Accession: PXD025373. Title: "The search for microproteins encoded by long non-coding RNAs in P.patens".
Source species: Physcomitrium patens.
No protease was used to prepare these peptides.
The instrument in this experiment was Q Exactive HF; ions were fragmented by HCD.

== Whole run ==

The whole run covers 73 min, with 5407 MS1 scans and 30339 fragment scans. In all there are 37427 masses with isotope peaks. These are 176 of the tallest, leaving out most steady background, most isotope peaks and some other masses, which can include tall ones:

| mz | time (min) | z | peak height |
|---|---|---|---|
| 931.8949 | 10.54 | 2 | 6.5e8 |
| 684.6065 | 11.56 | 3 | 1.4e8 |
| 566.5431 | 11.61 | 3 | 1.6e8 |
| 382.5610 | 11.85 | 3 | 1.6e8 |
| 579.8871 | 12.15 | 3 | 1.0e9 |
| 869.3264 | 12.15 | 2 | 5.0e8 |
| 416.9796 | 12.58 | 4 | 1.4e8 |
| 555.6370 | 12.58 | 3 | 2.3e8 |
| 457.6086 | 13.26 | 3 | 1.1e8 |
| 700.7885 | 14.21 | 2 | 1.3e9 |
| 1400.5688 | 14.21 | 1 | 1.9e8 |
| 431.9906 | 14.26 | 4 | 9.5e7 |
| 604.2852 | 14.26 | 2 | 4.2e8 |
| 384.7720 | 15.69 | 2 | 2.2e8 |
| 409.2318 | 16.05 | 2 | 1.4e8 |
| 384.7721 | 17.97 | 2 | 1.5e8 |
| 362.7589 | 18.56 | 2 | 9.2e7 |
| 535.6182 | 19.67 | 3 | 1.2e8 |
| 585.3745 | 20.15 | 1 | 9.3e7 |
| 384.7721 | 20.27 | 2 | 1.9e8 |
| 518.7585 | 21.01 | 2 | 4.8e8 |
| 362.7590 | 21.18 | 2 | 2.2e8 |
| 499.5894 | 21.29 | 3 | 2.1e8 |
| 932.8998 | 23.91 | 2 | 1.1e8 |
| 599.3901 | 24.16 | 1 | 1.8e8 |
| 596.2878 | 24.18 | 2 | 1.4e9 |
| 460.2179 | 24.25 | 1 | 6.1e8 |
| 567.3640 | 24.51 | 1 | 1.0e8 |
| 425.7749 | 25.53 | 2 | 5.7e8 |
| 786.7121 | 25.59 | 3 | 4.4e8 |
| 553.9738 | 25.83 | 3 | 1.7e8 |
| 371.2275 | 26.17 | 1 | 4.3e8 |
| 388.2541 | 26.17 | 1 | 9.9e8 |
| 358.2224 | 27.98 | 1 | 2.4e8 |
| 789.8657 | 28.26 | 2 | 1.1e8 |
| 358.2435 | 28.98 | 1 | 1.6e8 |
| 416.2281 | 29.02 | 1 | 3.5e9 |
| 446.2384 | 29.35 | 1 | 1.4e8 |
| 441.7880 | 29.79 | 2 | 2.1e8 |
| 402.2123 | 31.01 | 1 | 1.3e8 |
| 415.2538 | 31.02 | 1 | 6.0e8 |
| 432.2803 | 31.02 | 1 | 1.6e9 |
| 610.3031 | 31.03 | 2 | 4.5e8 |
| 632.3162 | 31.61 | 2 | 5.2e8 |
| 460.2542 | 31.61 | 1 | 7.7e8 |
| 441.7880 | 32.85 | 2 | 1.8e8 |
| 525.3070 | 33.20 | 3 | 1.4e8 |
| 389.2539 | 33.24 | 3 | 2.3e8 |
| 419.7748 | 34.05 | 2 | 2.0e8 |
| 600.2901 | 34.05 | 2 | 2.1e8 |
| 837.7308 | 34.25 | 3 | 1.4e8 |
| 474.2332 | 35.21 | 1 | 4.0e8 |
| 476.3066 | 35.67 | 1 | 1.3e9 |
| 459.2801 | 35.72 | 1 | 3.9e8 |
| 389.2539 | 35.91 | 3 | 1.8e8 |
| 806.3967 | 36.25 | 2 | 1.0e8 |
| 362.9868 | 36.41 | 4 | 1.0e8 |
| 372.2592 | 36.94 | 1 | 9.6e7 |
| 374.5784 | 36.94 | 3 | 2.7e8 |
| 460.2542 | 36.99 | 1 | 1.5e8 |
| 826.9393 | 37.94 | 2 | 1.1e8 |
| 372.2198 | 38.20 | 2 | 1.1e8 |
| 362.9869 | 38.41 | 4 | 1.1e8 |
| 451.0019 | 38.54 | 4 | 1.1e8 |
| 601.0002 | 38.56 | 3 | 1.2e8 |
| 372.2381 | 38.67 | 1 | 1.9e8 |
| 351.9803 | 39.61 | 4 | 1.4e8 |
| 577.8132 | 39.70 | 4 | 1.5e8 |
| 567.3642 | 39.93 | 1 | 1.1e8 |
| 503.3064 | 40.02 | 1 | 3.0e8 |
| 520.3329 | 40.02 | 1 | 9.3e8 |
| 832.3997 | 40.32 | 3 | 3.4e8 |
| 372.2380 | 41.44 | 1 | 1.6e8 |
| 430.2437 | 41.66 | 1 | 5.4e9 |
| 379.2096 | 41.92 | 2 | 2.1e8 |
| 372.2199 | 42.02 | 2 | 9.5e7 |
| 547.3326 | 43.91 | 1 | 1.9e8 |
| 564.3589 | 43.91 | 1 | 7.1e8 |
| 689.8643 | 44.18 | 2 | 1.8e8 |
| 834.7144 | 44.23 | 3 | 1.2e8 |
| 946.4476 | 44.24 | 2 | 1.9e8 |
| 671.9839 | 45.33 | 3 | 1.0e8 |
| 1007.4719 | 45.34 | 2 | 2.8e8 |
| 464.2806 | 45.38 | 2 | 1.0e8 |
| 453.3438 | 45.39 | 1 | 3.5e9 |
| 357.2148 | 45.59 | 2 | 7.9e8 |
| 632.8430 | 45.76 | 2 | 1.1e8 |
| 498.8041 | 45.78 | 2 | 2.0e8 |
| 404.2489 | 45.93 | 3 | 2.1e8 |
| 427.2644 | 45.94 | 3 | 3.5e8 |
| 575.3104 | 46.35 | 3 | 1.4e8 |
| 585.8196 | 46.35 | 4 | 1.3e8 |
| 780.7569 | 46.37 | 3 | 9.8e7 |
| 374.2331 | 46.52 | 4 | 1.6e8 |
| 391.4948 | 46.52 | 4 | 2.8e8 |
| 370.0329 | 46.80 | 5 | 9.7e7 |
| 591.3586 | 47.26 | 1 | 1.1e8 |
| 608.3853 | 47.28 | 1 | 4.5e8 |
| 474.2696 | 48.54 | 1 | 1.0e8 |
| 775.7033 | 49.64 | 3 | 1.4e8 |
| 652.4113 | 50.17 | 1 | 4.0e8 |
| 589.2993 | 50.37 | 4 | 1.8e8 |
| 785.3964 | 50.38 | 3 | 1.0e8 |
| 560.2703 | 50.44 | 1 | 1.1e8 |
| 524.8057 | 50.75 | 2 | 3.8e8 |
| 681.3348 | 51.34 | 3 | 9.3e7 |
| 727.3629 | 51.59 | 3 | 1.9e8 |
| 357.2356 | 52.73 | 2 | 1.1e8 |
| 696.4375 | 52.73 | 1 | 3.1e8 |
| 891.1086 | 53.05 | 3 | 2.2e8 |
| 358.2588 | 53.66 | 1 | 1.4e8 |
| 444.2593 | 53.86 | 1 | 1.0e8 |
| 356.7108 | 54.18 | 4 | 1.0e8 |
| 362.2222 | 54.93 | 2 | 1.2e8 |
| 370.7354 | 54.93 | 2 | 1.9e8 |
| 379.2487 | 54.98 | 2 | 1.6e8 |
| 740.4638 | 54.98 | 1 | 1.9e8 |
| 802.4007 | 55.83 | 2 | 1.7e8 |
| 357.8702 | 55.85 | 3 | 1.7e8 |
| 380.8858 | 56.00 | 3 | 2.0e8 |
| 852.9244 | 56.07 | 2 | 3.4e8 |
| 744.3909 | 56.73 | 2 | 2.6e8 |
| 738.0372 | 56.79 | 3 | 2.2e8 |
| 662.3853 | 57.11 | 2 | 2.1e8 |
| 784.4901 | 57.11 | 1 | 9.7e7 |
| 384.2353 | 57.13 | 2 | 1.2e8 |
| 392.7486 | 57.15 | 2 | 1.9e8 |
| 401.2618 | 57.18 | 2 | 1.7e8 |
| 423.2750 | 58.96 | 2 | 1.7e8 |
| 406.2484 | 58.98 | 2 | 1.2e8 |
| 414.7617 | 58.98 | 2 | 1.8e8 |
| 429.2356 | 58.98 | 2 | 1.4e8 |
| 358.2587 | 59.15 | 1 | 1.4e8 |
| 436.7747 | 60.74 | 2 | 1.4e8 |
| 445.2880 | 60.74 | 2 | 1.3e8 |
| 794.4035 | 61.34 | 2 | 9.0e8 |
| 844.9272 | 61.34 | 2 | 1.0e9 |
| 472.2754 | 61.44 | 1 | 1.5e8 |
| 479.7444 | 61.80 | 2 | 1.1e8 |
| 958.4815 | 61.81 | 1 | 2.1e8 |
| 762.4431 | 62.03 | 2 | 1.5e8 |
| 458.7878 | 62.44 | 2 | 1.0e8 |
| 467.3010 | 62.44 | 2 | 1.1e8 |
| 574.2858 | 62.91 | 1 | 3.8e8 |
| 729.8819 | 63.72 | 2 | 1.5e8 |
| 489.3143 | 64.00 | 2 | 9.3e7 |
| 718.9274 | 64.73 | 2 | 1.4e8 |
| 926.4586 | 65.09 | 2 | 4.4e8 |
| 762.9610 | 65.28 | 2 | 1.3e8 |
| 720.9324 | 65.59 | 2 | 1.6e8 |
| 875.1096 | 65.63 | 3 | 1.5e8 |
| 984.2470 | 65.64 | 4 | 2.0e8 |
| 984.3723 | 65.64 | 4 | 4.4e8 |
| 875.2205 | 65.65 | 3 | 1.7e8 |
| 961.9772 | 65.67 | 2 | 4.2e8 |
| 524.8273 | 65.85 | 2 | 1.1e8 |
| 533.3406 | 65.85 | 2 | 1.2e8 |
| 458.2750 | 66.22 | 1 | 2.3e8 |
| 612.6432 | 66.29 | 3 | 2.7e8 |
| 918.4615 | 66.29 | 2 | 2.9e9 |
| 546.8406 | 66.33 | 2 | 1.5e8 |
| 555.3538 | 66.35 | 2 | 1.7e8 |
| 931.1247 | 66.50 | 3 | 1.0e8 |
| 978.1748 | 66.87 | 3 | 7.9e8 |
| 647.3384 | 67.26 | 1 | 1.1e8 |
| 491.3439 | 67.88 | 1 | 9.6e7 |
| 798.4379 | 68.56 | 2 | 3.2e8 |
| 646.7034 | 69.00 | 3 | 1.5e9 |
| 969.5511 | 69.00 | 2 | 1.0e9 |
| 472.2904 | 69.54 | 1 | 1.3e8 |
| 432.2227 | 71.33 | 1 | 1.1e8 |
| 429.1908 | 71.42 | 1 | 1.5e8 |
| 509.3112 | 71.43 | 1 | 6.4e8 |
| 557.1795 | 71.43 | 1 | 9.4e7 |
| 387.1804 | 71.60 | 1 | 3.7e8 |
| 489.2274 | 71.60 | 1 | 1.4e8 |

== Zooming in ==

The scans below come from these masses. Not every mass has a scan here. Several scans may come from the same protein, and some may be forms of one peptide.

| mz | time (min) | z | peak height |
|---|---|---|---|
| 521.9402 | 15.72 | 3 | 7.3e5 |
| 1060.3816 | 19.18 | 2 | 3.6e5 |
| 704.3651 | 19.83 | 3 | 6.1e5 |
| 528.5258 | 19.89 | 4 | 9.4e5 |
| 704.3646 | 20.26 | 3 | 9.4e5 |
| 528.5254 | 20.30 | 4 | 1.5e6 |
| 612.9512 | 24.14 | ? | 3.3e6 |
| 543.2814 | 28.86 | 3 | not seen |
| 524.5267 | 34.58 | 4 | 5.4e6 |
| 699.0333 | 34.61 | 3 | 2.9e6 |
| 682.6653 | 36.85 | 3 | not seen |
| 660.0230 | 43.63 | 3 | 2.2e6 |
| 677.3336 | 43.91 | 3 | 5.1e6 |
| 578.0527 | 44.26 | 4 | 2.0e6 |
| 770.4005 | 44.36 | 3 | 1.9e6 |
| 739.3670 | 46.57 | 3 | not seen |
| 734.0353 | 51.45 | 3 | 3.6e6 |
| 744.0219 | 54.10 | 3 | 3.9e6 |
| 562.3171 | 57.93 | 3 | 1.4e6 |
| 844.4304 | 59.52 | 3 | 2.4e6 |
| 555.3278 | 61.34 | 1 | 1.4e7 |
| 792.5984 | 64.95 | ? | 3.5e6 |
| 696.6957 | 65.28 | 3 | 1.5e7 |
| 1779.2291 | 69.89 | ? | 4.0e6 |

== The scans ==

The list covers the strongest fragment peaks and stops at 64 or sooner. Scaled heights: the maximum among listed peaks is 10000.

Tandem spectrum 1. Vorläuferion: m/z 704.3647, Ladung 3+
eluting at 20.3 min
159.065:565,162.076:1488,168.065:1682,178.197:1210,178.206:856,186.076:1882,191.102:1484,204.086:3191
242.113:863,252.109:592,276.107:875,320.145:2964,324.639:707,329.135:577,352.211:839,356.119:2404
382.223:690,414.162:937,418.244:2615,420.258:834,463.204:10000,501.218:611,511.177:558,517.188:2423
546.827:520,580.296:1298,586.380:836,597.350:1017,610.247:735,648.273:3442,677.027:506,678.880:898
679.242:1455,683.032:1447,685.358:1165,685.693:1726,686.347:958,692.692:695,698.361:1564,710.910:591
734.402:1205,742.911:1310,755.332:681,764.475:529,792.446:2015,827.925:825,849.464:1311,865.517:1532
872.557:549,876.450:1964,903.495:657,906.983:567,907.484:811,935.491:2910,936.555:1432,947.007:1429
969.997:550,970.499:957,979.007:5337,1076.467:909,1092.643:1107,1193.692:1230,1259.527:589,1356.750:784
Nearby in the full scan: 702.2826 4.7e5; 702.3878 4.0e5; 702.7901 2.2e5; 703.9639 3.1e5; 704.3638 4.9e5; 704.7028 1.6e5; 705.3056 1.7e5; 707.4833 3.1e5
Peak labels: 764.48 y6; 865.52 y7 +T; 936.56 y8 +A; 1092.64 y10 +GV; 546.83 y10²⁺; 1193.69 y11 +T; 597.35 y11²⁺; 1356.75 y12 +Y; 678.88 y12²⁺; 742.91 y13²⁺ +Q; 792.45 y14²⁺ +V; 849.46 y15²⁺ +N; 906.98 y16²⁺ +D; 935.49 y17²⁺ +G; 979.01 y18²⁺ +S; 685.36 y19³⁺ +P; 242.11 b3 +GPS; 414.16 b5 +GD; 755.33 b8 +NVQ; 1076.47 b11 +YTG; 872.56 y8-CH4SO; 710.91 y13-CH4SO²⁺; 734.40 y13-NH3²⁺; 903.50 y17-CH4SO²⁺; 947.01 y18-CH4SO²⁺; 970.00 y18-H2O²⁺; 970.50 y18-NH3²⁺; 511.18 b6-NH3; 610.25 b7-NH3; 683.03 prec-CH4SO³⁺; 698.36 prec-H2O³⁺; 685.69 y19³⁺ iso1; 907.48 y16²⁺ iso1
Potential peptides:
- GPSGDNVQYTGVATTM[+15.9949]KKLK - 0.99
From: Lipoxygenase (LOC112292631, A9U1H3)

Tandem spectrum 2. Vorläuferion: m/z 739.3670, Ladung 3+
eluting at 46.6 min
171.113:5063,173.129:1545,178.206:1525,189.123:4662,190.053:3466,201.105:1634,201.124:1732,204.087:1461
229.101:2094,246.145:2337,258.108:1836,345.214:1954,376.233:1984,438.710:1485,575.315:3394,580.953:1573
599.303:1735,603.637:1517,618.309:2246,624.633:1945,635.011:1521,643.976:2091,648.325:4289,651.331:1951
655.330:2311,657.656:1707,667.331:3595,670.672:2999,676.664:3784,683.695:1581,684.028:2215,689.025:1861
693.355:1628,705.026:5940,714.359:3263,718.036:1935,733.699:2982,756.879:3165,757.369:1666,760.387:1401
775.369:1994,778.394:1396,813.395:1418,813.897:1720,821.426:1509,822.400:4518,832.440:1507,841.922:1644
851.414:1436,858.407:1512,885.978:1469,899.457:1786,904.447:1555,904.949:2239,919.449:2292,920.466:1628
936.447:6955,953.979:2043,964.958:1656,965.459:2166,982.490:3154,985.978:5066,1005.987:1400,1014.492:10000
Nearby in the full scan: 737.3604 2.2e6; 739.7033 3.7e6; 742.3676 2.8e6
Peak labels: 189.12 y2 +LG; 246.15 y3 +G; 345.21 y4 +V; 832.44 y8; 821.43 y16²⁺; 190.05 b1 +[+42.0106]-M[+15.9949]; 775.37 b6; 438.71 b7²⁺ +T; 756.88 b13²⁺; 822.40 b14²⁺ +M; 936.45 b16²⁺ +PM; 985.98 b17²⁺ +V; 1014.49 b18²⁺ +G; 171.11 y2-H2O; 858.41 b7-H2O; 813.40 b14-H2O²⁺; 718.04 prec-CH4SO³⁺; 733.70 prec-NH3³⁺; 813.90 b14-H2O²⁺ iso1
Potential peptides:
- [+42.0106]-M[+15.9949]EQKTVTLNSGHKMPMVGLG - 0.99
From: NADP-dependent oxidoreductase domain-containing protein (LOC112295320, A9RWP8)

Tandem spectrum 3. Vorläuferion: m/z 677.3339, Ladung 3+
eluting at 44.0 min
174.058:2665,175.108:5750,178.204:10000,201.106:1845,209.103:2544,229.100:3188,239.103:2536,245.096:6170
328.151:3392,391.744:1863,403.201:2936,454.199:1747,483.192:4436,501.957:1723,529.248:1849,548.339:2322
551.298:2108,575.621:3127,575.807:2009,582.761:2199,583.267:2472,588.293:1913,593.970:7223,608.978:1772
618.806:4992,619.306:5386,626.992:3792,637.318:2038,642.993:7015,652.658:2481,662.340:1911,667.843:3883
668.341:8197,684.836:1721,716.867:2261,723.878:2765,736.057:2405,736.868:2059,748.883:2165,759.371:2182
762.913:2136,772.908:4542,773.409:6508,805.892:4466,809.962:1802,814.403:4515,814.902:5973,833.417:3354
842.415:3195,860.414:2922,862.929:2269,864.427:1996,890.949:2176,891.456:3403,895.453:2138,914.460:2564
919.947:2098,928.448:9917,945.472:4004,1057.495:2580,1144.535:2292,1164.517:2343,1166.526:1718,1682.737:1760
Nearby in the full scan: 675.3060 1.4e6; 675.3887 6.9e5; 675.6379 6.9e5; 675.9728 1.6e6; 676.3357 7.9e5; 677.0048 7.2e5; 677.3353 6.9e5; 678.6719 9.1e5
Peak labels: 175.11 y2 +VG; 403.20 y4 +PM; 662.34 y6 +KM; 1057.50 y10; 529.25 y10²⁺; 174.06 b1 +[+42.0106]-M; 759.37 b6; 860.41 b7 +T; 684.84 b12²⁺; 748.88 b13²⁺ +K; 814.40 b14²⁺ +M; 862.93 b15²⁺ +P; 928.45 b16²⁺ +M; 842.42 b7-H2O; 805.89 b14-NH3²⁺; 919.95 b16-NH3²⁺; 814.90 b14²⁺ iso1
Potential peptides:
- [+42.0106]-MEQKTVTLNSGHKMPMVG - 0.99
From: NADP-dependent oxidoreductase domain-containing protein (LOC112295320, A9RWP8)

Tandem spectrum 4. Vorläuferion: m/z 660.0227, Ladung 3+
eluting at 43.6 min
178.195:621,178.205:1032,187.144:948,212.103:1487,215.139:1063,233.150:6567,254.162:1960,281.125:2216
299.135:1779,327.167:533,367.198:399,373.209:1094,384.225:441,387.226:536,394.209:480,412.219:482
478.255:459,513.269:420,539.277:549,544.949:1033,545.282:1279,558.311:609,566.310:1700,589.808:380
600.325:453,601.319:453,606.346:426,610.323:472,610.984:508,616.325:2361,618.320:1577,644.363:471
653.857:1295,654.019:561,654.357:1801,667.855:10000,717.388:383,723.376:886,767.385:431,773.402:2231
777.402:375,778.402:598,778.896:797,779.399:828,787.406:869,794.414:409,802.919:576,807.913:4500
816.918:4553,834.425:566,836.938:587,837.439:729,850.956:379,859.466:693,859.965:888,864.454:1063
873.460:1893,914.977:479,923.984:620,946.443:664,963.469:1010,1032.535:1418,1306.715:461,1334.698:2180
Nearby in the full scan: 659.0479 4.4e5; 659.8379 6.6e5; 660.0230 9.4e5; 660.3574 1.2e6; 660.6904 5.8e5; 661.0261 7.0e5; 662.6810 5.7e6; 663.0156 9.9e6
Peak labels: 233.15 y2 +TI; 644.36 y6; 254.16 b2 +RP; 478.26 b4 +HS; 606.35 b5 +K; 589.81 b11²⁺; 618.32 b12²⁺ +G; 1334.70 b13 +V; 667.86 b13²⁺; 773.40 b15²⁺ +PN; 816.92 b16²⁺ +S; 873.46 b17²⁺ +I; 923.98 b18²⁺ +T; 215.14 y2-H2O; 373.21 b3-H2O; 807.91 b16-H2O²⁺; 864.45 b17-H2O²⁺; 914.98 b18-H2O²⁺; 1306.72 a13; 654.02 prec-H2O³⁺; 212.10 internal PN; 281.13 internal PNS-H2O; 299.14 internal PNS; 412.22 internal PNSI; 513.27 internal PNSIT
Potential peptides:
- RPHSKPGVTSMGVPNSITI - 0.99
From: Lipoxygenase (LOC112292631, A9U1H3)

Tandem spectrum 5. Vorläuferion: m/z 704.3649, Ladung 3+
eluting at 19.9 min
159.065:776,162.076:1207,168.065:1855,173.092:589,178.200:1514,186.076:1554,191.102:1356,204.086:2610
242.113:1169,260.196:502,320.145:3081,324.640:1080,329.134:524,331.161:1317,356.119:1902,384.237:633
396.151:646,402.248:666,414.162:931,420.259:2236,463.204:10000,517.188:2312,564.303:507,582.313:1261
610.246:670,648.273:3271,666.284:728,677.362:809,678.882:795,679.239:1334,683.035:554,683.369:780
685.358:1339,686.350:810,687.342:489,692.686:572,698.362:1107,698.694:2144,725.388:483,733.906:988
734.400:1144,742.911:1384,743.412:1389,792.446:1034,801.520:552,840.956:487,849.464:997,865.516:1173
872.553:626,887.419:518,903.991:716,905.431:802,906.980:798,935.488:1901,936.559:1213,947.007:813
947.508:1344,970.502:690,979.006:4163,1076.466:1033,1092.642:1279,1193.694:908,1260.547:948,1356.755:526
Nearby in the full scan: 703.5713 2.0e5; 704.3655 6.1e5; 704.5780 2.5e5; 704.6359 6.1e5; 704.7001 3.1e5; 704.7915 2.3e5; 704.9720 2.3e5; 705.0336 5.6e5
The same precursor as scan 1 and at about the same time. Recurring here: scan 1's y12²⁺, y13²⁺, y14²⁺, y15²⁺, y16²⁺, y17²⁺, y18²⁺ and y19³⁺.
Peak labels: 260.20 y2 +LK; 865.52 y7; 936.56 y8 +A; 1092.64 y10 +GV; 1193.69 y11 +T; 1356.76 y12 +Y; 678.88 y12²⁺; 742.91 y13²⁺ +Q; 792.45 y14²⁺ +V; 849.46 y15²⁺ +N; 906.98 y16²⁺ +D; 935.49 y17²⁺ +G; 979.01 y18²⁺ +S; 685.36 y19³⁺ +P; 242.11 b3 +GPS; 414.16 b5 +GD; 1076.47 b11; 801.52 y7-CH4SO; 872.55 y8-CH4SO; 733.91 y13-H2O²⁺; 734.40 y13-NH3²⁺; 840.96 y15-NH3²⁺; 947.01 y18-CH4SO²⁺; 970.50 y18-NH3²⁺; 396.15 b5-H2O; 610.25 b7-NH3; 683.04 prec-CH4SO³⁺; 698.36 prec-H2O³⁺; 698.69 prec-NH3³⁺; 683.37 prec-CH4SO³⁺ iso1; 743.41 y13²⁺ iso1; 947.51 y18-CH4SO²⁺ iso1
Potential peptides:
- GPSGDNVQYTGVATTM[+15.9949]KKLK - 0.99
From: Lipoxygenase (LOC112292631, A9U1H3)

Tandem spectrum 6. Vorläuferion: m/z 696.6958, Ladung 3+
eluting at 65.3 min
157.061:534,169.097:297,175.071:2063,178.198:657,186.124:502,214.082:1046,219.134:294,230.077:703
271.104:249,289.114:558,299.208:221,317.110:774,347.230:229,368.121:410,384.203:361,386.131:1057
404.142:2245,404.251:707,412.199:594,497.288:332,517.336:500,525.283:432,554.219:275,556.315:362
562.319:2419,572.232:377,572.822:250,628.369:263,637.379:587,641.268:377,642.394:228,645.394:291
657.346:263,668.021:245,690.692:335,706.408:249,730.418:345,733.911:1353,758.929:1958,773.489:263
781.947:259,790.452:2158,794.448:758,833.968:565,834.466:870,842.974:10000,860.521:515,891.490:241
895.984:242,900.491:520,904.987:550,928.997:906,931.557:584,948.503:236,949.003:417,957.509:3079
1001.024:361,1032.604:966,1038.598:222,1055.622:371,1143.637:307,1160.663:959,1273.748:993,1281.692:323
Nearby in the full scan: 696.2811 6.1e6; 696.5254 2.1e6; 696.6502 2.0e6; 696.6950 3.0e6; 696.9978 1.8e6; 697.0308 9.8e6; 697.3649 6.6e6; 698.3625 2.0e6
Peak labels: 219.13 y2 +LS; 347.23 y3 +K; 404.25 y4 +G; 517.34 y5 +L; 645.39 y6 +Q; 773.49 y7 +K; 860.52 y8 +S; 931.56 y9 +A; 1032.60 y10 +T; 1160.66 y11 +Q; 1273.75 y12 +L; 637.38 y12²⁺; 730.42 y13²⁺ +W; 758.93 y14²⁺ +G; 794.45 y15²⁺ +A; 842.97 y16²⁺ +P; 900.49 y17²⁺ +D; 929.00 y18²⁺ +G; 957.51 y19²⁺ +G; 1001.02 y20²⁺ +S; 175.07 b2 +SS; 289.11 b4 +GG; 404.14 b5 +D; 572.23 b7 +PA; 628.37 y6-NH3; 1143.64 y11-NH3; 833.97 y16-H2O²⁺; 834.47 y16-NH3²⁺; 891.49 y17-H2O²⁺; 948.50 y19-H2O²⁺; 949.00 y19-NH3²⁺; 157.06 b2-H2O; 214.08 b3-H2O; 271.10 b4-H2O; 386.13 b5-H2O; 554.22 b7-H2O; 690.69 prec-H2O³⁺; 169.10 internal PA; 186.12 internal GK; 230.08 internal GGD; 299.21 internal LGK; 317.11 internal SGGD; 412.20 internal PAGW; 525.28 internal PAGWL
Potential peptides:
- SSGGDPAGWLQTASKQLGKLS - 0.99
From: Lipoxygenase (LOC112292631, A9U1H3)

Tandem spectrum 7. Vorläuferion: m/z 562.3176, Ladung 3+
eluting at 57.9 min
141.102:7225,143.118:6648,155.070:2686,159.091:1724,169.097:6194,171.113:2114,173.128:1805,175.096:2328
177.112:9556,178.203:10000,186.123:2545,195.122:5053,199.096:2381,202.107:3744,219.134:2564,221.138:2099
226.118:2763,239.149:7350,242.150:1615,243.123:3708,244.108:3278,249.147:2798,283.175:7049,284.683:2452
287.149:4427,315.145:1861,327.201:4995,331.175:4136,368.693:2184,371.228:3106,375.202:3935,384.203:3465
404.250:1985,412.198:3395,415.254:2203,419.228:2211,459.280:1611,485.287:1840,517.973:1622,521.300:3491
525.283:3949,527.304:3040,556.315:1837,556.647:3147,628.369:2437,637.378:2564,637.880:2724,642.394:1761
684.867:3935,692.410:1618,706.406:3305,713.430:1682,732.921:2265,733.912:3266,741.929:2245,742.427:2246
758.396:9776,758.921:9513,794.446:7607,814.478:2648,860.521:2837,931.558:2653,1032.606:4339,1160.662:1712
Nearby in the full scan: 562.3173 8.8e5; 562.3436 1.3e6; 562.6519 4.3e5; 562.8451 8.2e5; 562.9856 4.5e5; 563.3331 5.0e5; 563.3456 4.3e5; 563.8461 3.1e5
Against scan 6, the neutral mass is about 403.13 Da lighter. Shared peaks include scan 6's y4, y8, y9, y10, y11, y12²⁺, y14²⁺ and y15²⁺. Shifted by that mass: that scan's b7 to 169.10 (b2 here).
Peak labels: 219.13 y2 +LS; 404.25 y4 +GK; 860.52 y8; 931.56 y9 +A; 1032.61 y10 +T; 1160.66 y11 +Q; 637.38 y12²⁺ +L; 758.92 y14²⁺ +GW; 794.45 y15²⁺ +A; 169.10 b2 +PA; 226.12 b3 +G; 412.20 b4 +W; 525.28 b5 +L; 733.91 b14²⁺; 628.37 y6-NH3; 141.10 a2; 384.20 a4; 556.32 prec-H2O³⁺; 556.65 prec-NH3³⁺; 315.15 internal AGW; 159.09 Imm-W; 637.88 y12²⁺ iso1
Potential peptides:
- PAGWLQTASKQLGKLS - 0.99
From: Lipoxygenase (LOC112292631, A9U1H3)

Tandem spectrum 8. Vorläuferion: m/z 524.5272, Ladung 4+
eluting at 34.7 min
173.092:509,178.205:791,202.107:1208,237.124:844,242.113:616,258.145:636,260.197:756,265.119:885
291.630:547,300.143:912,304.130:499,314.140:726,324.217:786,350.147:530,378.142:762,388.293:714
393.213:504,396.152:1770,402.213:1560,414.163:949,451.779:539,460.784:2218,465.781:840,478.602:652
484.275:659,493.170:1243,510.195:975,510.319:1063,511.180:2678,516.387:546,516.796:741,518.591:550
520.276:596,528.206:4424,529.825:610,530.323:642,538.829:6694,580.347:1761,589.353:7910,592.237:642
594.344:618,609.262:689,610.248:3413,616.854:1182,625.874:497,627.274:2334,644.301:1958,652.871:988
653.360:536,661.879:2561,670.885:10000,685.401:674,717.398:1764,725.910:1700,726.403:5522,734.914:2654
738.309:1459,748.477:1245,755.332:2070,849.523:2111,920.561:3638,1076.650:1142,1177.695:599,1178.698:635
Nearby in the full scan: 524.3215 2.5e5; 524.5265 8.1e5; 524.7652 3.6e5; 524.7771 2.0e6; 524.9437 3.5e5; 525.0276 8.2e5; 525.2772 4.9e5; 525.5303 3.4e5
Against scan 1, the neutral mass is about 15.99 Da lighter. Recurring here: scan 1's b3, b5 and b8. Shifted by that mass, divided by the ion's charge: scan 1's y6 to 748.48, y7 to 849.52, y8 to 920.56, y10 to 1076.65, y10²⁺ to 538.83.
Peak labels: 260.20 y2 +LK; 388.29 y3 +K; 516.39 y4 +K; 324.22 y5²⁺ +M; 748.48 y6 +T; 849.52 y7 +T; 920.56 y8 +A; 460.78 y8²⁺; 510.32 y9²⁺ +V; 1076.65 y10 +G; 538.83 y10²⁺; 1177.70 y11 +T; 589.35 y11²⁺; 670.89 y12²⁺ +Y; 734.91 y13²⁺ +Q; 242.11 b3 +GPS; 414.16 b5 +GD; 528.21 b6 +N; 627.27 b7 +V; 755.33 b8 +Q; 451.78 y8-H2O²⁺; 529.83 y10-H2O²⁺; 580.35 y11-H2O²⁺; 661.88 y12-H2O²⁺; 725.91 y13-H2O²⁺; 726.40 y13-NH3²⁺; 396.15 b5-H2O; 510.20 b6-H2O; 511.18 b6-NH3; 609.26 b7-H2O; 610.25 b7-NH3; 738.31 b8-NH3; 520.28 prec-NH3⁴⁺; 173.09 internal AT; 237.12 internal YT-CO; 258.15 internal TGV; 265.12 internal YT; 530.32 y10-H2O²⁺ iso1; 1178.70 y11 iso1
Potential peptides:
- GPSGDNVQYTGVATTMKKLK - 0.99
From: Lipoxygenase (LOC112292631, A9U1H3)

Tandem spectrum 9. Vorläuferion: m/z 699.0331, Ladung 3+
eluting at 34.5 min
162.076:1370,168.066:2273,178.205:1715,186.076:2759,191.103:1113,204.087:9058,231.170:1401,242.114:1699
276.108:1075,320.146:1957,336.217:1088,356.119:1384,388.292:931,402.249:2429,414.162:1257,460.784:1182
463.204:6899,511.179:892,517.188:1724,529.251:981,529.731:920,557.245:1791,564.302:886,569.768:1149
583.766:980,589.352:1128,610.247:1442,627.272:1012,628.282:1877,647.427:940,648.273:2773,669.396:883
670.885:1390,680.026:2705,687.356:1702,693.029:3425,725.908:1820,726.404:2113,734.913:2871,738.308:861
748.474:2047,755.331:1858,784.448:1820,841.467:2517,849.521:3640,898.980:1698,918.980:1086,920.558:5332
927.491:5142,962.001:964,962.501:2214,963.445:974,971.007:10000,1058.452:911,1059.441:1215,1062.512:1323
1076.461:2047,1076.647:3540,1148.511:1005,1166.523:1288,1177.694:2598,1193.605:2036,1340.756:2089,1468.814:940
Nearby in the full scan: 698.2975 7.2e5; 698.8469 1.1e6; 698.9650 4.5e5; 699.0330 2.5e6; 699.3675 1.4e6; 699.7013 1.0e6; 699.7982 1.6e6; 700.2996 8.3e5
Same neutral mass as scan 8, at another charge and at about the same time. The peaks in common include scan 8's y7, y8, y8²⁺, y10, y11, y11²⁺, y12²⁺ and y13²⁺.
Peak labels: 388.29 y3 +KLK; 647.43 y5 +MK; 748.47 y6 +T; 849.52 y7 +T; 920.56 y8 +A; 460.78 y8²⁺; 1076.65 y10 +GV; 1177.69 y11 +T; 589.35 y11²⁺; 1340.76 y12 +Y; 670.89 y12²⁺; 1468.81 y13 +Q; 734.91 y13²⁺; 784.45 y14²⁺ +V; 841.47 y15²⁺ +N; 898.98 y16²⁺ +D; 927.49 y17²⁺ +G; 971.01 y18²⁺ +S; 680.03 y19³⁺ +P; 242.11 b3 +GPS; 414.16 b5 +GD; 627.27 b7 +NV; 755.33 b8 +Q; 1076.46 b11 +YTG; 725.91 y13-H2O²⁺; 726.40 y13-NH3²⁺; 918.98 y17-NH3²⁺; 962.00 y18-H2O²⁺; 962.50 y18-NH3²⁺; 511.18 b6-NH3; 610.25 b7-NH3; 738.31 b8-NH3; 1058.45 b11-H2O; 1059.44 b11-NH3; 693.03 prec-H2O³⁺
Potential peptides:
- GPSGDNVQYTGVATTMKKLK - 0.99
From: Lipoxygenase (LOC112292631, A9U1H3)

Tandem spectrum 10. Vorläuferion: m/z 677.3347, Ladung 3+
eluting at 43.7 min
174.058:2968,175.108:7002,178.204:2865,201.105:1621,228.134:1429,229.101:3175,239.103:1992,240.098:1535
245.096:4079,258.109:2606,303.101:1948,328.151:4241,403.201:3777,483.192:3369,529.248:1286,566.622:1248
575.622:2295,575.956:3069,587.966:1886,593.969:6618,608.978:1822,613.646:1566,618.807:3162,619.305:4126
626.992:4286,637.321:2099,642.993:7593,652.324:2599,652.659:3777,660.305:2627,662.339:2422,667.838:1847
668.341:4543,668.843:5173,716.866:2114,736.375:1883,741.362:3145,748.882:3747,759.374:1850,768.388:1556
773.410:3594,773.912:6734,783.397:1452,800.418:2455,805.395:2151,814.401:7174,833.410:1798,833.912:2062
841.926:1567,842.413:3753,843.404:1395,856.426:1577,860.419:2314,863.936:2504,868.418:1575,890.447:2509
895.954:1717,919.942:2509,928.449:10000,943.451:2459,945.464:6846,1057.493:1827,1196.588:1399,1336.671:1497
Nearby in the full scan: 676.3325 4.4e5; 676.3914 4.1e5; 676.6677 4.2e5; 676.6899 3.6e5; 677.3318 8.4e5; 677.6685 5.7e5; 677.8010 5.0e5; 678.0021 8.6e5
Same precursor as scan 3 and at about the same time. Recurring here: that scan's b13²⁺, b14²⁺, b16²⁺, y2, y4, y6, y10 and y10²⁺.
Peak labels: 175.11 y2 +VG; 403.20 y4 +PM; 662.34 y6 +KM; 856.43 y8 +GH; 943.45 y9 +S; 1057.49 y10 +N; 529.25 y10²⁺; 736.38 y14²⁺; 800.42 y15²⁺ +K; 174.06 b1 +[+42.0106]-M; 303.10 b2 +E; 660.31 b5 +QKT; 759.37 b6 +V; 860.42 b7 +T; 748.88 b13²⁺; 814.40 b14²⁺ +M; 928.45 b16²⁺ +PM; 741.36 b6-H2O; 842.41 b7-H2O; 805.40 b14-H2O²⁺; 919.94 b16-NH3²⁺
Potential peptides:
- [+42.0106]-MEQKTVTLNSGHKMPMVG - 0.99
From: NADP-dependent oxidoreductase domain-containing protein (LOC112295320, A9RWP8)

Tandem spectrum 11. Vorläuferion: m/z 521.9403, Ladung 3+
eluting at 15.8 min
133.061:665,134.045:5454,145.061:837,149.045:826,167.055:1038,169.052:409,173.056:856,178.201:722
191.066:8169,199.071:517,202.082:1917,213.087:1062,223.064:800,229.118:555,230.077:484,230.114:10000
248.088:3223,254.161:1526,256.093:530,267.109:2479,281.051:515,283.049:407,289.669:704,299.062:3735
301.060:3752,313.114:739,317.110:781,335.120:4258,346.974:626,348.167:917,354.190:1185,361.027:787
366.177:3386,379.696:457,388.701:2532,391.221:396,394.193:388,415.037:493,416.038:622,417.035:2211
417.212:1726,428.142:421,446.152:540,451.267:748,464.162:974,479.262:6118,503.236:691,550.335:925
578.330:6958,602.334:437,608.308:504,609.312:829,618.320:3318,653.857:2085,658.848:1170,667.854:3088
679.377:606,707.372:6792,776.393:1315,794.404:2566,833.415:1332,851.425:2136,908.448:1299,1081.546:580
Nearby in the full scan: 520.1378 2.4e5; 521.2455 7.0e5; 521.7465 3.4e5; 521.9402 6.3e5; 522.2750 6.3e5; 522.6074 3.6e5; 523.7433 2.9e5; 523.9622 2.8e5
Compared with scan 4, the neutral mass is about 414.25 Da lighter. Shared peaks include scan 4's b2, b12²⁺ and b13²⁺. Moved by the same mass: that scan's y6 to 230.11 (y2 here).
Peak labels: 133.06 y1 +N; 230.11 y2 +P; 254.16 b2 +RP; 391.22 b3 +H; 618.32 b12²⁺; 667.85 b13²⁺ +V; 213.09 y2-NH3; 609.31 b12-H2O²⁺; 658.85 b13-H2O²⁺; 707.37 b14-H2O²⁺
Potential peptides:
- RPHSKPGVTSMGVPN - 0.85
From: Lipoxygenase (LOC112292631, A9U1H3)

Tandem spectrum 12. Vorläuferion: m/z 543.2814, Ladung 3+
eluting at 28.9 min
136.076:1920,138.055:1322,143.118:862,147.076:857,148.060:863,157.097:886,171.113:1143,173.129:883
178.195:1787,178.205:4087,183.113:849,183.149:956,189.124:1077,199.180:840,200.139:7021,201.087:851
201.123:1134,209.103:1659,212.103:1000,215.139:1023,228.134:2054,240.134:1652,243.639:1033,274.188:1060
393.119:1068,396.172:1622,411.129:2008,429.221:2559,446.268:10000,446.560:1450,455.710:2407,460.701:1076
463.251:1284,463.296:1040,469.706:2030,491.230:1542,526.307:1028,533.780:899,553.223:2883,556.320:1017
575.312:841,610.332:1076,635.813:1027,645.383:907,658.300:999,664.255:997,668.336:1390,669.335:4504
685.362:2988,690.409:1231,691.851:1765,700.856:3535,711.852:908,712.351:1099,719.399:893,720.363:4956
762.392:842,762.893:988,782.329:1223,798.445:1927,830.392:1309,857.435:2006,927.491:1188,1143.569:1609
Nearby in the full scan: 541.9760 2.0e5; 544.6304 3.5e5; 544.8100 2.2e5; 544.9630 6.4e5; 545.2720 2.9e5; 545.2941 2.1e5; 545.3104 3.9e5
Peak labels: 189.12 y2 +LG; 556.32 y5 +RPN; 685.36 y6 +E; 798.45 y7 +L; 927.49 y8 +E; 1143.57 y10 +SE; 700.86 y12²⁺ +EK; 228.13 b2 +NI; 830.39 b7; 720.36 b12²⁺; 171.11 y2-H2O; 668.34 y6-NH3; 691.85 y12-H2O²⁺; 711.85 b12-NH3²⁺; 200.14 a2; 712.35 b12-NH3²⁺ iso1
Potential peptides:
- NIEKSEELERPNLG - 0.99
From: a variant or close relative of Lipoxygenase (LOC112292631, A9U1H3)

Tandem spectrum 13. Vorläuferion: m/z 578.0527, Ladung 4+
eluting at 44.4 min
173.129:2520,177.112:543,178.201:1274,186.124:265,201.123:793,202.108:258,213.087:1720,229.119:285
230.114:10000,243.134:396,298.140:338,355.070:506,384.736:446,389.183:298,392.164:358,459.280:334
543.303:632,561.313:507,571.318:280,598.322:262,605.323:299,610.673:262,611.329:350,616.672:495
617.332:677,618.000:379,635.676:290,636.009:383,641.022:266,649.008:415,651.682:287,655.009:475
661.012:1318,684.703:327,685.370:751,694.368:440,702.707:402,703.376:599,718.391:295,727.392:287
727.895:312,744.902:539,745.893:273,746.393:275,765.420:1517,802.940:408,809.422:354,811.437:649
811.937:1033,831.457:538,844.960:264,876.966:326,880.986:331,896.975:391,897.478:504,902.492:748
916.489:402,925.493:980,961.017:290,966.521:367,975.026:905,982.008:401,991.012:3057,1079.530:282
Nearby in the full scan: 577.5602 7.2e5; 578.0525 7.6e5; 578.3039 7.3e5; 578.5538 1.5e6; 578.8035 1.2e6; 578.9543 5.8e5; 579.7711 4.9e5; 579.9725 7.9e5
Peak labels: 230.11 y2 +PN; 694.37 y19³⁺; 392.16 b3 +MPY; 746.39 b6 +QLL; 902.49 b7 +R; 802.94 b14²⁺; 896.98 b16²⁺ +TS; 598.32 b16³⁺; 991.01 b18²⁺ +MG; 661.01 b18³⁺; 213.09 y2-NH3; 982.01 b18-H2O²⁺; 718.39 a6; 173.13 internal VT-CO; 201.12 internal VT; 389.18 internal PYQ; 897.48 b16²⁺ iso1
Potential peptides:
- MPYQLLRPHSKPGVTSMGVPN - 0.90
From: Lipoxygenase (LOC112292631, A9U1H3)

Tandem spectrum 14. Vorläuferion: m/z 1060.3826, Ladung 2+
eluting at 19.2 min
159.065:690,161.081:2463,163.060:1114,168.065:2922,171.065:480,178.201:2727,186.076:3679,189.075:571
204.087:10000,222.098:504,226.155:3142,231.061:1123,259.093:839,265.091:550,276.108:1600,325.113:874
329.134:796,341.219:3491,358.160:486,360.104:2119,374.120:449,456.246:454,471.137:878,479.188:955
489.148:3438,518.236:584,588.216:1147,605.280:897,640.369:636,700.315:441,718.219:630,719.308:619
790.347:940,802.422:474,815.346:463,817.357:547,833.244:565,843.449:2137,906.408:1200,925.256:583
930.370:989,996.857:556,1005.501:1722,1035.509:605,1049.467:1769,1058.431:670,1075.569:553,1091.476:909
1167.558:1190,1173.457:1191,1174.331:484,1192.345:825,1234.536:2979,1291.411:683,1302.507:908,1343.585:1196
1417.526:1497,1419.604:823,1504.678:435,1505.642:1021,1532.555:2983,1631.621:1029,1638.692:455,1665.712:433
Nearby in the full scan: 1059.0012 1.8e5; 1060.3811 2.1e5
Peak labels: 341.22 y3 +PKP; 456.25 y4 +D; 700.32 y6 +DE; 815.35 y7 +D; 930.37 y8 +D; 1058.43 y9 +Q; 1173.46 y10 +D; 1302.51 y11 +E; 1417.53 y12 +D; 1532.56 y13 +D; 1631.62 y14 +V; 231.06 b2 +DD; 360.10 b3 +E; 489.15 b4 +E; 588.22 b5 +V; 226.16 y2-H2O; 471.14 b4-H2O; 358.16 internal EEV; 374.12 internal DEE
Potential peptides:
- DDEEVDDEDQDDDEDPKP - 0.99
From: Uncharacterized protein (LOC112291540, A0A7I4ASE8)

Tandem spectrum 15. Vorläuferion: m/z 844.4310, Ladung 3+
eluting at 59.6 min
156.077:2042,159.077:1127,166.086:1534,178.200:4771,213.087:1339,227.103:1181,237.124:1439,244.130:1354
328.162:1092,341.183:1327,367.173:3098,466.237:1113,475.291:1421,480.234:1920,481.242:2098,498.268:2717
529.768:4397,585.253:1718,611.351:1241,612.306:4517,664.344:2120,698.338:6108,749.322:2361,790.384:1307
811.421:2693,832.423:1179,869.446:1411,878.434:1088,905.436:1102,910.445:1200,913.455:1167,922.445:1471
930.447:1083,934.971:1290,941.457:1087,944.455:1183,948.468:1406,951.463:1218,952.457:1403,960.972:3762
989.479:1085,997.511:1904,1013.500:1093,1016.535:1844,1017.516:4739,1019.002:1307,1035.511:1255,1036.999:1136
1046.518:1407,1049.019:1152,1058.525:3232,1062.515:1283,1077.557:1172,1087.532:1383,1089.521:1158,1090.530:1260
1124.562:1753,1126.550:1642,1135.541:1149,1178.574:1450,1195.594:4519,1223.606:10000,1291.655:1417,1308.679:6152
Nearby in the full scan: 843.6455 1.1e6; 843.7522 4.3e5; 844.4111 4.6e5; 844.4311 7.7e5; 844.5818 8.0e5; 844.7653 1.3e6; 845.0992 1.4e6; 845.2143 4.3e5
Peak labels: 166.09 y1 +F; 475.29 y4 +PLV; 869.45 y7 +EQH; 997.51 y8 +Q; 1126.55 y9 +E; 1223.61 y10 +P; 612.31 y10²⁺; 960.97 y16²⁺; 1017.52 y17²⁺ +L; 498.27 b5; 611.35 b6 +L; 1195.59 b11; 1308.68 b12 +I; 952.46 y16-NH3²⁺; 1058.53 y18-NH3²⁺; 481.24 b5-NH3; 1178.57 b11-NH3; 1291.66 b12-NH3; 951.46 b17-H2O²⁺; 213.09 internal PD; 227.10 internal PE; 244.13 internal DK; 328.16 internal NNV; 341.18 internal PDK; 585.25 internal PDKED; 698.34 internal PDKEDI; 749.32 internal PEQEQH
Potential peptides:
- GINNVLPDKEDIPEQEQHPLVF - 0.90
From: a variant or close relative of Lipoxygenase (LOC112292631, A9U1H3)

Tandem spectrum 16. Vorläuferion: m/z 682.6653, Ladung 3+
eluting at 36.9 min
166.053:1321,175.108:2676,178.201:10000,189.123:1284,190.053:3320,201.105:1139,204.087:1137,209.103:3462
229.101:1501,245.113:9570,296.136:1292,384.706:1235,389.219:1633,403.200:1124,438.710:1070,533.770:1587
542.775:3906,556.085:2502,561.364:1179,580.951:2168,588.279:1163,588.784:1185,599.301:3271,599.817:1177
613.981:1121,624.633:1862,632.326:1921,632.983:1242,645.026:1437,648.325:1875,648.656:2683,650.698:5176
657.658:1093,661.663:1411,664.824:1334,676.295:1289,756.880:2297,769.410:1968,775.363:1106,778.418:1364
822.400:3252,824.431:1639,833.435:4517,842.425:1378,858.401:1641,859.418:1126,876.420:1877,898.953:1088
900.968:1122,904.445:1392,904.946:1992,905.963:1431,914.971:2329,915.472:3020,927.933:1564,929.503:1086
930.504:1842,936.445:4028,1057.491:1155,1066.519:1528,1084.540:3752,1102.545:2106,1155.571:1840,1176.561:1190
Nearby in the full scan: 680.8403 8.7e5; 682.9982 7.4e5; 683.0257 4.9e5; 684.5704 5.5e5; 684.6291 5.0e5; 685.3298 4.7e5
Compared with scan 10, the neutral mass is about 15.99 Da heavier. The peaks in common include that scan's y2, y4 and y10. Shifted by that mass, divided by the ion's charge: scan 10's b1 to 190.05, b5 to 676.30, b6 to 775.36, b7 to 876.42, b13²⁺ to 756.88.
Peak labels: 175.11 y2 +VG; 403.20 y4 +PM; 1057.49 y10; 190.05 b1 +[+42.0106]-M[+15.9949]; 676.30 b5; 775.36 b6 +V; 876.42 b7 +T; 438.71 b7²⁺; 756.88 b13²⁺; 822.40 b14²⁺ +M; 936.45 b16²⁺ +PM; 858.40 b7-H2O; 927.93 b16-NH3²⁺
Potential peptides:
- [+42.0106]-M[+15.9949]EQKTVTLNSGHKMPMVG - 0.90
From: NADP-dependent oxidoreductase domain-containing protein (LOC112295320, A9RWP8)

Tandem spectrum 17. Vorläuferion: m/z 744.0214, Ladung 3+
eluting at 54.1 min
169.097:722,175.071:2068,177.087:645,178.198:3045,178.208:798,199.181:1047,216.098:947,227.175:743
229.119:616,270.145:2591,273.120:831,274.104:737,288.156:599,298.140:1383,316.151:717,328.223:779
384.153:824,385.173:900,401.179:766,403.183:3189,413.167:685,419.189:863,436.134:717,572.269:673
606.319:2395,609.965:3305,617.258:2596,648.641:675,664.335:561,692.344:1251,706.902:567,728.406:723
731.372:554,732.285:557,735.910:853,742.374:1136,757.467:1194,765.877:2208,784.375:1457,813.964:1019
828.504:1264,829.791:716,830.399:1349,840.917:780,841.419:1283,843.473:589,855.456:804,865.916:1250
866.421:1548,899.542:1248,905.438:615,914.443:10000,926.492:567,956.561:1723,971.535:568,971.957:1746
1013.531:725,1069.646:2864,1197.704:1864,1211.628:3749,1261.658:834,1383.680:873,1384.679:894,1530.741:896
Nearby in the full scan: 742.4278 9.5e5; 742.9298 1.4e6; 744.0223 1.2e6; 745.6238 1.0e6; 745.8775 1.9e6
Peak labels: 742.37 y6; 855.46 y7 +I; 926.49 y8 +A; 1013.53 y9 +S; 1211.63 y11 +PT; 606.32 y11²⁺; 1383.68 y13 +GD; 692.34 y13²⁺; 1530.74 y14 +F; 765.88 y14²⁺; 830.40 y15²⁺ +E; 865.92 y16²⁺ +A; 914.44 y17²⁺ +P; 971.96 y18²⁺ +D; 175.07 b2 +SS; 288.16 b3 +L; 403.18 b4 +D; 905.44 y17-H2O²⁺; 270.15 b3-H2O; 385.17 b4-H2O; 169.10 internal PA; 229.12 internal LD; 298.14 internal PAE; 316.15 internal SLD; 413.17 internal DPAE; 617.26 internal PAEFGD; 866.42 y16²⁺ iso1; 1384.68 y13 iso1
Potential peptides:
- SSLDPAEFGDPTSAITKDHIE - 0.99
From: Lipoxygenase (LOC112292631, A9U1H3)
Likely interfering peptide: ILTMKGIAAGIQNTG [z=2] - 177.09 y2; 227.18 b2; 328.22 b3; 419.19 y4; 731.37 y8; 757.47 b7; 828.50 b8; 899.54 b9; 956.56 b10; 1069.65 b11; 1197.70 b12; 1261.66 y13

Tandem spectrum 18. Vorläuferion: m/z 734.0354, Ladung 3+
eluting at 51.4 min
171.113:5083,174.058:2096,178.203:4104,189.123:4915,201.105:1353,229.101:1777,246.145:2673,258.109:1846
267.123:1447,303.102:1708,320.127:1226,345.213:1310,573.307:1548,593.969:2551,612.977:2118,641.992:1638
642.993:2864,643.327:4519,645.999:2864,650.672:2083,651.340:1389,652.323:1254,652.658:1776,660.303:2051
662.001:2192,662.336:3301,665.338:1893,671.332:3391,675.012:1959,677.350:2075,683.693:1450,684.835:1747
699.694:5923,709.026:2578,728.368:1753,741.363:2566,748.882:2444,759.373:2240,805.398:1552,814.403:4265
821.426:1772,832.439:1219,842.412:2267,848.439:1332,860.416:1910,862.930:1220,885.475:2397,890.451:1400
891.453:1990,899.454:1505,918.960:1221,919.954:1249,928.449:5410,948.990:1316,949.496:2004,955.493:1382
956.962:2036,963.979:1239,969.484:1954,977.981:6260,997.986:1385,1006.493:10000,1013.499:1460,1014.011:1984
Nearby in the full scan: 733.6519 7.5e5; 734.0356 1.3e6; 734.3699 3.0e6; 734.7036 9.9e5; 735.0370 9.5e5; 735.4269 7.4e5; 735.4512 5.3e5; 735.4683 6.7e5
Against scan 2, this peptide measures about 15.99 Da lighter. Recurring here: that scan's y2, y3, y4, y8 and y16²⁺. Moved by the same mass, divided by the ion's charge: that scan's b1 to 174.06, b6 to 759.37, b13²⁺ to 748.88, b14²⁺ to 814.40, b16²⁺ to 928.45.
Peak labels: 189.12 y2 +LG; 246.15 y3 +G; 345.21 y4 +V; 573.31 y6 +PM; 832.44 y8 +KM; 821.43 y16²⁺; 885.48 y17²⁺ +K; 949.50 y18²⁺ +Q; 174.06 b1 +[+42.0106]-M; 303.10 b2 +E; 660.30 b5 +QKT; 759.37 b6 +V; 860.42 b7 +T; 684.84 b12²⁺; 748.88 b13²⁺ +K; 814.40 b14²⁺ +M; 862.93 b15²⁺ +P; 928.45 b16²⁺ +M; 977.98 b17²⁺ +V; 1006.49 b18²⁺ +G; 171.11 y2-H2O; 662.34 y13-NH3²⁺; 741.36 b6-H2O; 842.41 b7-H2O; 955.49 b8-H2O; 805.40 b14-H2O²⁺; 997.99 b18-NH3²⁺; 728.37 prec-NH3³⁺; 201.11 internal MP-CO; 229.10 internal MP; 258.11 internal EQ
Potential peptides:
- [+42.0106]-MEQKTVTLNSGHKMPMVGLG - 0.99
From: NADP-dependent oxidoreductase domain-containing protein (LOC112295320, A9RWP8)

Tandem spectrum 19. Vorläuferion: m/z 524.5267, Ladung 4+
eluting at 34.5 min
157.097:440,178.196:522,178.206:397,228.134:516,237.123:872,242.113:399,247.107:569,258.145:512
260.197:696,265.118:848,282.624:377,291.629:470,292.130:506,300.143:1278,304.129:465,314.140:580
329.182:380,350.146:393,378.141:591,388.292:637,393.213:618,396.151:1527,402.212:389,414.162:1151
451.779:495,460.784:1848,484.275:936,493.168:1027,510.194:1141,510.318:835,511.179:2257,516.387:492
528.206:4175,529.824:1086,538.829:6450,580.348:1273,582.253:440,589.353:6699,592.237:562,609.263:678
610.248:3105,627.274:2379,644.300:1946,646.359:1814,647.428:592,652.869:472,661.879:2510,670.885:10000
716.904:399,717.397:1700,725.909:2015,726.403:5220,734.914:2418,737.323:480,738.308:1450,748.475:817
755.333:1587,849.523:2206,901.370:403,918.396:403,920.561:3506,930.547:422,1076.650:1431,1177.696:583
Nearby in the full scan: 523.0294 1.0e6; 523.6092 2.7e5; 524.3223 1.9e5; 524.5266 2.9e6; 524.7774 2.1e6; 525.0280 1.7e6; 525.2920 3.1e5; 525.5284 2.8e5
The same neutral mass as scan 9, in a different charge state and at about the same time. Recurring here: scan 9's y7, y8, y8²⁺, y10, y11, y11²⁺, y12²⁺ and y13²⁺.
Peak labels: 260.20 y2 +LK; 388.29 y3 +K; 516.39 y4 +K; 647.43 y5 +M; 748.48 y6 +T; 849.52 y7 +T; 920.56 y8 +A; 460.78 y8²⁺; 510.32 y9²⁺ +V; 1076.65 y10 +G; 538.83 y10²⁺; 1177.70 y11 +T; 589.35 y11²⁺; 670.89 y12²⁺ +Y; 734.91 y13²⁺ +Q; 242.11 b3 +GPS; 414.16 b5 +GD; 528.21 b6 +N; 627.27 b7 +V; 755.33 b8 +Q; 918.40 b9 +Y; 451.78 y8-H2O²⁺; 529.82 y10-H2O²⁺; 580.35 y11-H2O²⁺; 661.88 y12-H2O²⁺; 725.91 y13-H2O²⁺; 726.40 y13-NH3²⁺; 396.15 b5-H2O; 510.19 b6-H2O; 511.18 b6-NH3; 609.26 b7-H2O; 610.25 b7-NH3; 737.32 b8-H2O; 738.31 b8-NH3; 901.37 b9-NH3; 157.10 internal GV; 228.13 internal VQ; 237.12 internal YT-CO; 247.11 internal YT-H2O; 258.15 internal TGV; 265.12 internal YT; 292.13 internal QY; 329.18 internal TGVA
Potential peptides:
- GPSGDNVQYTGVATTMKKLK - 0.98
From: Lipoxygenase (LOC112292631, A9U1H3)

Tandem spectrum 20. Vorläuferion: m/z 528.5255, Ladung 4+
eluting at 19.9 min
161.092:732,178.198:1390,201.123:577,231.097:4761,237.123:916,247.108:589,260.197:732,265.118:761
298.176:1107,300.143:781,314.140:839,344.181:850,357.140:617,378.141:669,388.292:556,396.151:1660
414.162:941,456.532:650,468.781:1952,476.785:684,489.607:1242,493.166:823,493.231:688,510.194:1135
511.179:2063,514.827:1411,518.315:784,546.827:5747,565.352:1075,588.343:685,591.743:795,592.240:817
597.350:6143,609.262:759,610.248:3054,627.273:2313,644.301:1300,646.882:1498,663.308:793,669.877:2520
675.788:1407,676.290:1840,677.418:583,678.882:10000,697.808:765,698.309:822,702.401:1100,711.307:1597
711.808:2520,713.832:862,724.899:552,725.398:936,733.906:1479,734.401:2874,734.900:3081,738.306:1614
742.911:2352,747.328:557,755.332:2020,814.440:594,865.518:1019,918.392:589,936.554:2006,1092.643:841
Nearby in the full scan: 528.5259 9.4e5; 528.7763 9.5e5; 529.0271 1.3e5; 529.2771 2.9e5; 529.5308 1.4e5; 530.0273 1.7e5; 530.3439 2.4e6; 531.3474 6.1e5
The same neutral mass as scan 5, at another charge and at about the same time. Recurring here: that scan's b5, y2, y7, y8, y10, y12²⁺ and y13²⁺.
Peak labels: 260.20 y2 +LK; 388.29 y3 +K; 865.52 y7; 936.55 y8 +A; 468.78 y8²⁺; 518.32 y9²⁺ +V; 1092.64 y10 +G; 546.83 y10²⁺; 597.35 y11²⁺ +T; 678.88 y12²⁺ +Y; 742.91 y13²⁺ +Q; 414.16 b5; 627.27 b7 +NV; 755.33 b8 +Q; 918.39 b9 +Y; 514.83 y10-CH4SO²⁺; 565.35 y11-CH4SO²⁺; 588.34 y11-H2O²⁺; 646.88 y12-CH4SO²⁺; 669.88 y12-H2O²⁺; 733.91 y13-H2O²⁺; 734.40 y13-NH3²⁺; 396.15 b5-H2O; 510.19 b6-H2O; 511.18 b6-NH3; 609.26 b7-H2O; 610.25 b7-NH3; 738.31 b8-NH3; 237.12 internal YT-CO; 247.11 internal YT-H2O; 265.12 internal YT; 357.14 internal PSGD; 734.90 y13-NH3²⁺ iso1
Potential peptides:
- GPSGDNVQYTGVATTM[+15.9949]KKLK - 0.99
From: Lipoxygenase (LOC112292631, A9U1H3)

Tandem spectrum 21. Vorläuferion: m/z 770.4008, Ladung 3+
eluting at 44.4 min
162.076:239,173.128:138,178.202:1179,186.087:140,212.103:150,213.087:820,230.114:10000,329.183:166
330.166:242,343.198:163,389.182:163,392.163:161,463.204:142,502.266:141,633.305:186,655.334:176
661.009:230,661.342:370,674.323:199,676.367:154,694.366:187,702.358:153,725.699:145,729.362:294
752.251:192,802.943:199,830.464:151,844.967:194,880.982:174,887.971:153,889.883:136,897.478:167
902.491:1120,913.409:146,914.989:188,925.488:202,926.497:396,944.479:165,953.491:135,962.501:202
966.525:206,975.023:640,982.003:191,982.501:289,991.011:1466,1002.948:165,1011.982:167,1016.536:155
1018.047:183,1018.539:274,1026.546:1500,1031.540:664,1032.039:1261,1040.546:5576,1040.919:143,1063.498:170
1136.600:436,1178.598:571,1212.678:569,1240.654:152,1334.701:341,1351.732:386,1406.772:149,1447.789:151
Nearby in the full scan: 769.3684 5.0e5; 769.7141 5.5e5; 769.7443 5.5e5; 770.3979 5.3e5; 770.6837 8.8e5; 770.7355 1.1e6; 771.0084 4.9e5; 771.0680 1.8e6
Same neutral mass as scan 13, in a different charge state and at about the same time. The peaks in common include that scan's b3, b7, b14²⁺, b18²⁺, y2 and y19³⁺.
Peak labels: 230.11 y2 +PN; 329.18 y3 +V; 694.37 y19³⁺; 392.16 b3 +MPY; 633.31 b5 +QL; 902.49 b7 +LR; 1136.60 b9 +PH; 1351.73 b11 +SK; 676.37 b11²⁺; 802.94 b14²⁺ +PGV; 962.50 b17²⁺ +TSM; 991.01 b18²⁺ +G; 1040.55 b19²⁺ +V; 212.10 y2-H2O; 213.09 y2-NH3; 729.36 b6-NH3; 1334.70 b11-NH3; 887.97 b16-H2O²⁺; 953.49 b17-H2O²⁺; 982.00 b18-H2O²⁺; 1031.54 b19-H2O²⁺; 1032.04 b19-NH3²⁺; 389.18 internal PYQ; 502.27 internal PYQL; 982.50 b18-H2O²⁺ iso1
Potential peptides:
- MPYQLLRPHSKPGVTSMGVPN - 0.90
From: Lipoxygenase (LOC112292631, A9U1H3)

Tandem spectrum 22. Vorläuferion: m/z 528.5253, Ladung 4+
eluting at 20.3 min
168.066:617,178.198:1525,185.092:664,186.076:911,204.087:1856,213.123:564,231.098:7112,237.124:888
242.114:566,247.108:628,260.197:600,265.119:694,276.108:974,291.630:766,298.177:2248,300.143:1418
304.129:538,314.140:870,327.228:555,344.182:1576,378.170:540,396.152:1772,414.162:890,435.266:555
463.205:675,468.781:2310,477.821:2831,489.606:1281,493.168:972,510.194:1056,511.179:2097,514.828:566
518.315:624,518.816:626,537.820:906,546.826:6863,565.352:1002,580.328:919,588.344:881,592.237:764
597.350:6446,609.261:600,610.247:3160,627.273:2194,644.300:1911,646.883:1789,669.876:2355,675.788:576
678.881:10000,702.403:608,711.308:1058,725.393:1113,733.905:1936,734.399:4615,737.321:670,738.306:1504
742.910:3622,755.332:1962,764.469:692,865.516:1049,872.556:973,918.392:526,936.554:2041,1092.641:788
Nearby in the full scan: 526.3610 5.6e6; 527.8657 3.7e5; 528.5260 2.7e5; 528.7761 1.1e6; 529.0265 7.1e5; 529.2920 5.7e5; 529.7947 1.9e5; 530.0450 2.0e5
The same neutral mass as scan 1, at another charge and at about the same time. Shared peaks include scan 1's y6, y7, y8, y10, y10²⁺, y11²⁺, y12²⁺ and y13²⁺.
Peak labels: 260.20 y2 +LK; 764.47 y6; 865.52 y7 +T; 936.55 y8 +A; 468.78 y8²⁺; 518.32 y9²⁺ +V; 1092.64 y10 +G; 546.83 y10²⁺; 597.35 y11²⁺ +T; 678.88 y12²⁺ +Y; 742.91 y13²⁺ +Q; 242.11 b3 +GPS; 414.16 b5 +GD; 627.27 b7 +NV; 755.33 b8 +Q; 918.39 b9 +Y; 872.56 y8-CH4SO; 514.83 y10-CH4SO²⁺; 537.82 y10-H2O²⁺; 565.35 y11-CH4SO²⁺; 588.34 y11-H2O²⁺; 646.88 y12-CH4SO²⁺; 669.88 y12-H2O²⁺; 733.91 y13-H2O²⁺; 734.40 y13-NH3²⁺; 396.15 b5-H2O; 510.19 b6-H2O; 511.18 b6-NH3; 609.26 b7-H2O; 610.25 b7-NH3; 737.32 b8-H2O; 738.31 b8-NH3; 185.09 internal PS; 237.12 internal YT-CO; 247.11 internal YT-H2O; 265.12 internal YT; 518.82 y9²⁺ iso1
Potential peptides:
- GPSGDNVQYTGVATTM[+15.9949]KKLK - 0.99
From: Lipoxygenase (LOC112292631, A9U1H3)

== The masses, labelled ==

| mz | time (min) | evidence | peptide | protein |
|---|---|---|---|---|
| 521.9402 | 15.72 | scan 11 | RPHSKPGVTSMGVPN | Lipoxygenase (A9U1H3) |
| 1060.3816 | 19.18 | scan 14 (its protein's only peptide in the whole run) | DDEEVDDEDQDDDEDPKP | Uncharacterized protein (A0A7I4ASE8) (rests on one peptide) |
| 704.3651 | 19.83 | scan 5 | GPSGDNVQYTGVATTM[+15.9949]KKLK | Lipoxygenase (A9U1H3) |
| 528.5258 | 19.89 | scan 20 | GPSGDNVQYTGVATTM[+15.9949]KKLK | Lipoxygenase (A9U1H3) |
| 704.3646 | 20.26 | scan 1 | GPSGDNVQYTGVATTM[+15.9949]KKLK | Lipoxygenase (A9U1H3) |
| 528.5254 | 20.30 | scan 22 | GPSGDNVQYTGVATTM[+15.9949]KKLK | Lipoxygenase (A9U1H3) |
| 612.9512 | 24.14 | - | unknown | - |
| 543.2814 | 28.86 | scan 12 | NIEKSEELERPNLG | a variant or close relative of Lipoxygenase (A9U1H3) |
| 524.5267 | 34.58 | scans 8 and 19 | GPSGDNVQYTGVATTMKKLK | Lipoxygenase (A9U1H3) |
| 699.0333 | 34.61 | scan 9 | GPSGDNVQYTGVATTMKKLK | Lipoxygenase (A9U1H3) |
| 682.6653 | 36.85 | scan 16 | [+42.0106]-M[+15.9949]EQKTVTLNSGHKMPMVG | NADP-dependent oxidoreductase domain-containing protein (A9RWP8) |
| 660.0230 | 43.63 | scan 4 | RPHSKPGVTSMGVPNSITI | Lipoxygenase (A9U1H3) |
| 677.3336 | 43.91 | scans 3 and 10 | [+42.0106]-MEQKTVTLNSGHKMPMVG | NADP-dependent oxidoreductase domain-containing protein (A9RWP8) |
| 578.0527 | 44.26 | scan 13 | MPYQLLRPHSKPGVTSMGVPN | Lipoxygenase (A9U1H3) |
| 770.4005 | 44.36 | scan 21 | MPYQLLRPHSKPGVTSMGVPN | Lipoxygenase (A9U1H3) |
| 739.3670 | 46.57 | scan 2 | [+42.0106]-M[+15.9949]EQKTVTLNSGHKMPMVGLG | NADP-dependent oxidoreductase domain-containing protein (A9RWP8) |
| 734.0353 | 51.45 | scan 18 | [+42.0106]-MEQKTVTLNSGHKMPMVGLG | NADP-dependent oxidoreductase domain-containing protein (A9RWP8) |
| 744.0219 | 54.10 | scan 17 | SSLDPAEFGDPTSAITKDHIE | Lipoxygenase (A9U1H3) |
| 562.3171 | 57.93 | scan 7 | PAGWLQTASKQLGKLS | Lipoxygenase (A9U1H3) |
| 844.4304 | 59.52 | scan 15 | GINNVLPDKEDIPEQEQHPLVF | a variant or close relative of Lipoxygenase (A9U1H3) |
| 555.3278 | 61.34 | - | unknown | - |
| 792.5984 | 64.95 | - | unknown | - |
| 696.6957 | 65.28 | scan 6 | SSGGDPAGWLQTASKQLGKLS | Lipoxygenase (A9U1H3) |
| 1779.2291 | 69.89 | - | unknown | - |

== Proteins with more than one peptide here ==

- Scans 1, 4, 5, 6, 7, 8, 9, 11, 12, 13, 15, 17, 19, 20, 21 and 22: 9 peptides of Lipoxygenase (LOC112292631, A9U1H3) or of its close relatives.
- Scans 2, 3, 10, 16 and 18: 2 peptides of NADP-dependent oxidoreductase domain-containing protein (LOC112295320, A9RWP8). These scans cover residues 1-20 of its 312 residues.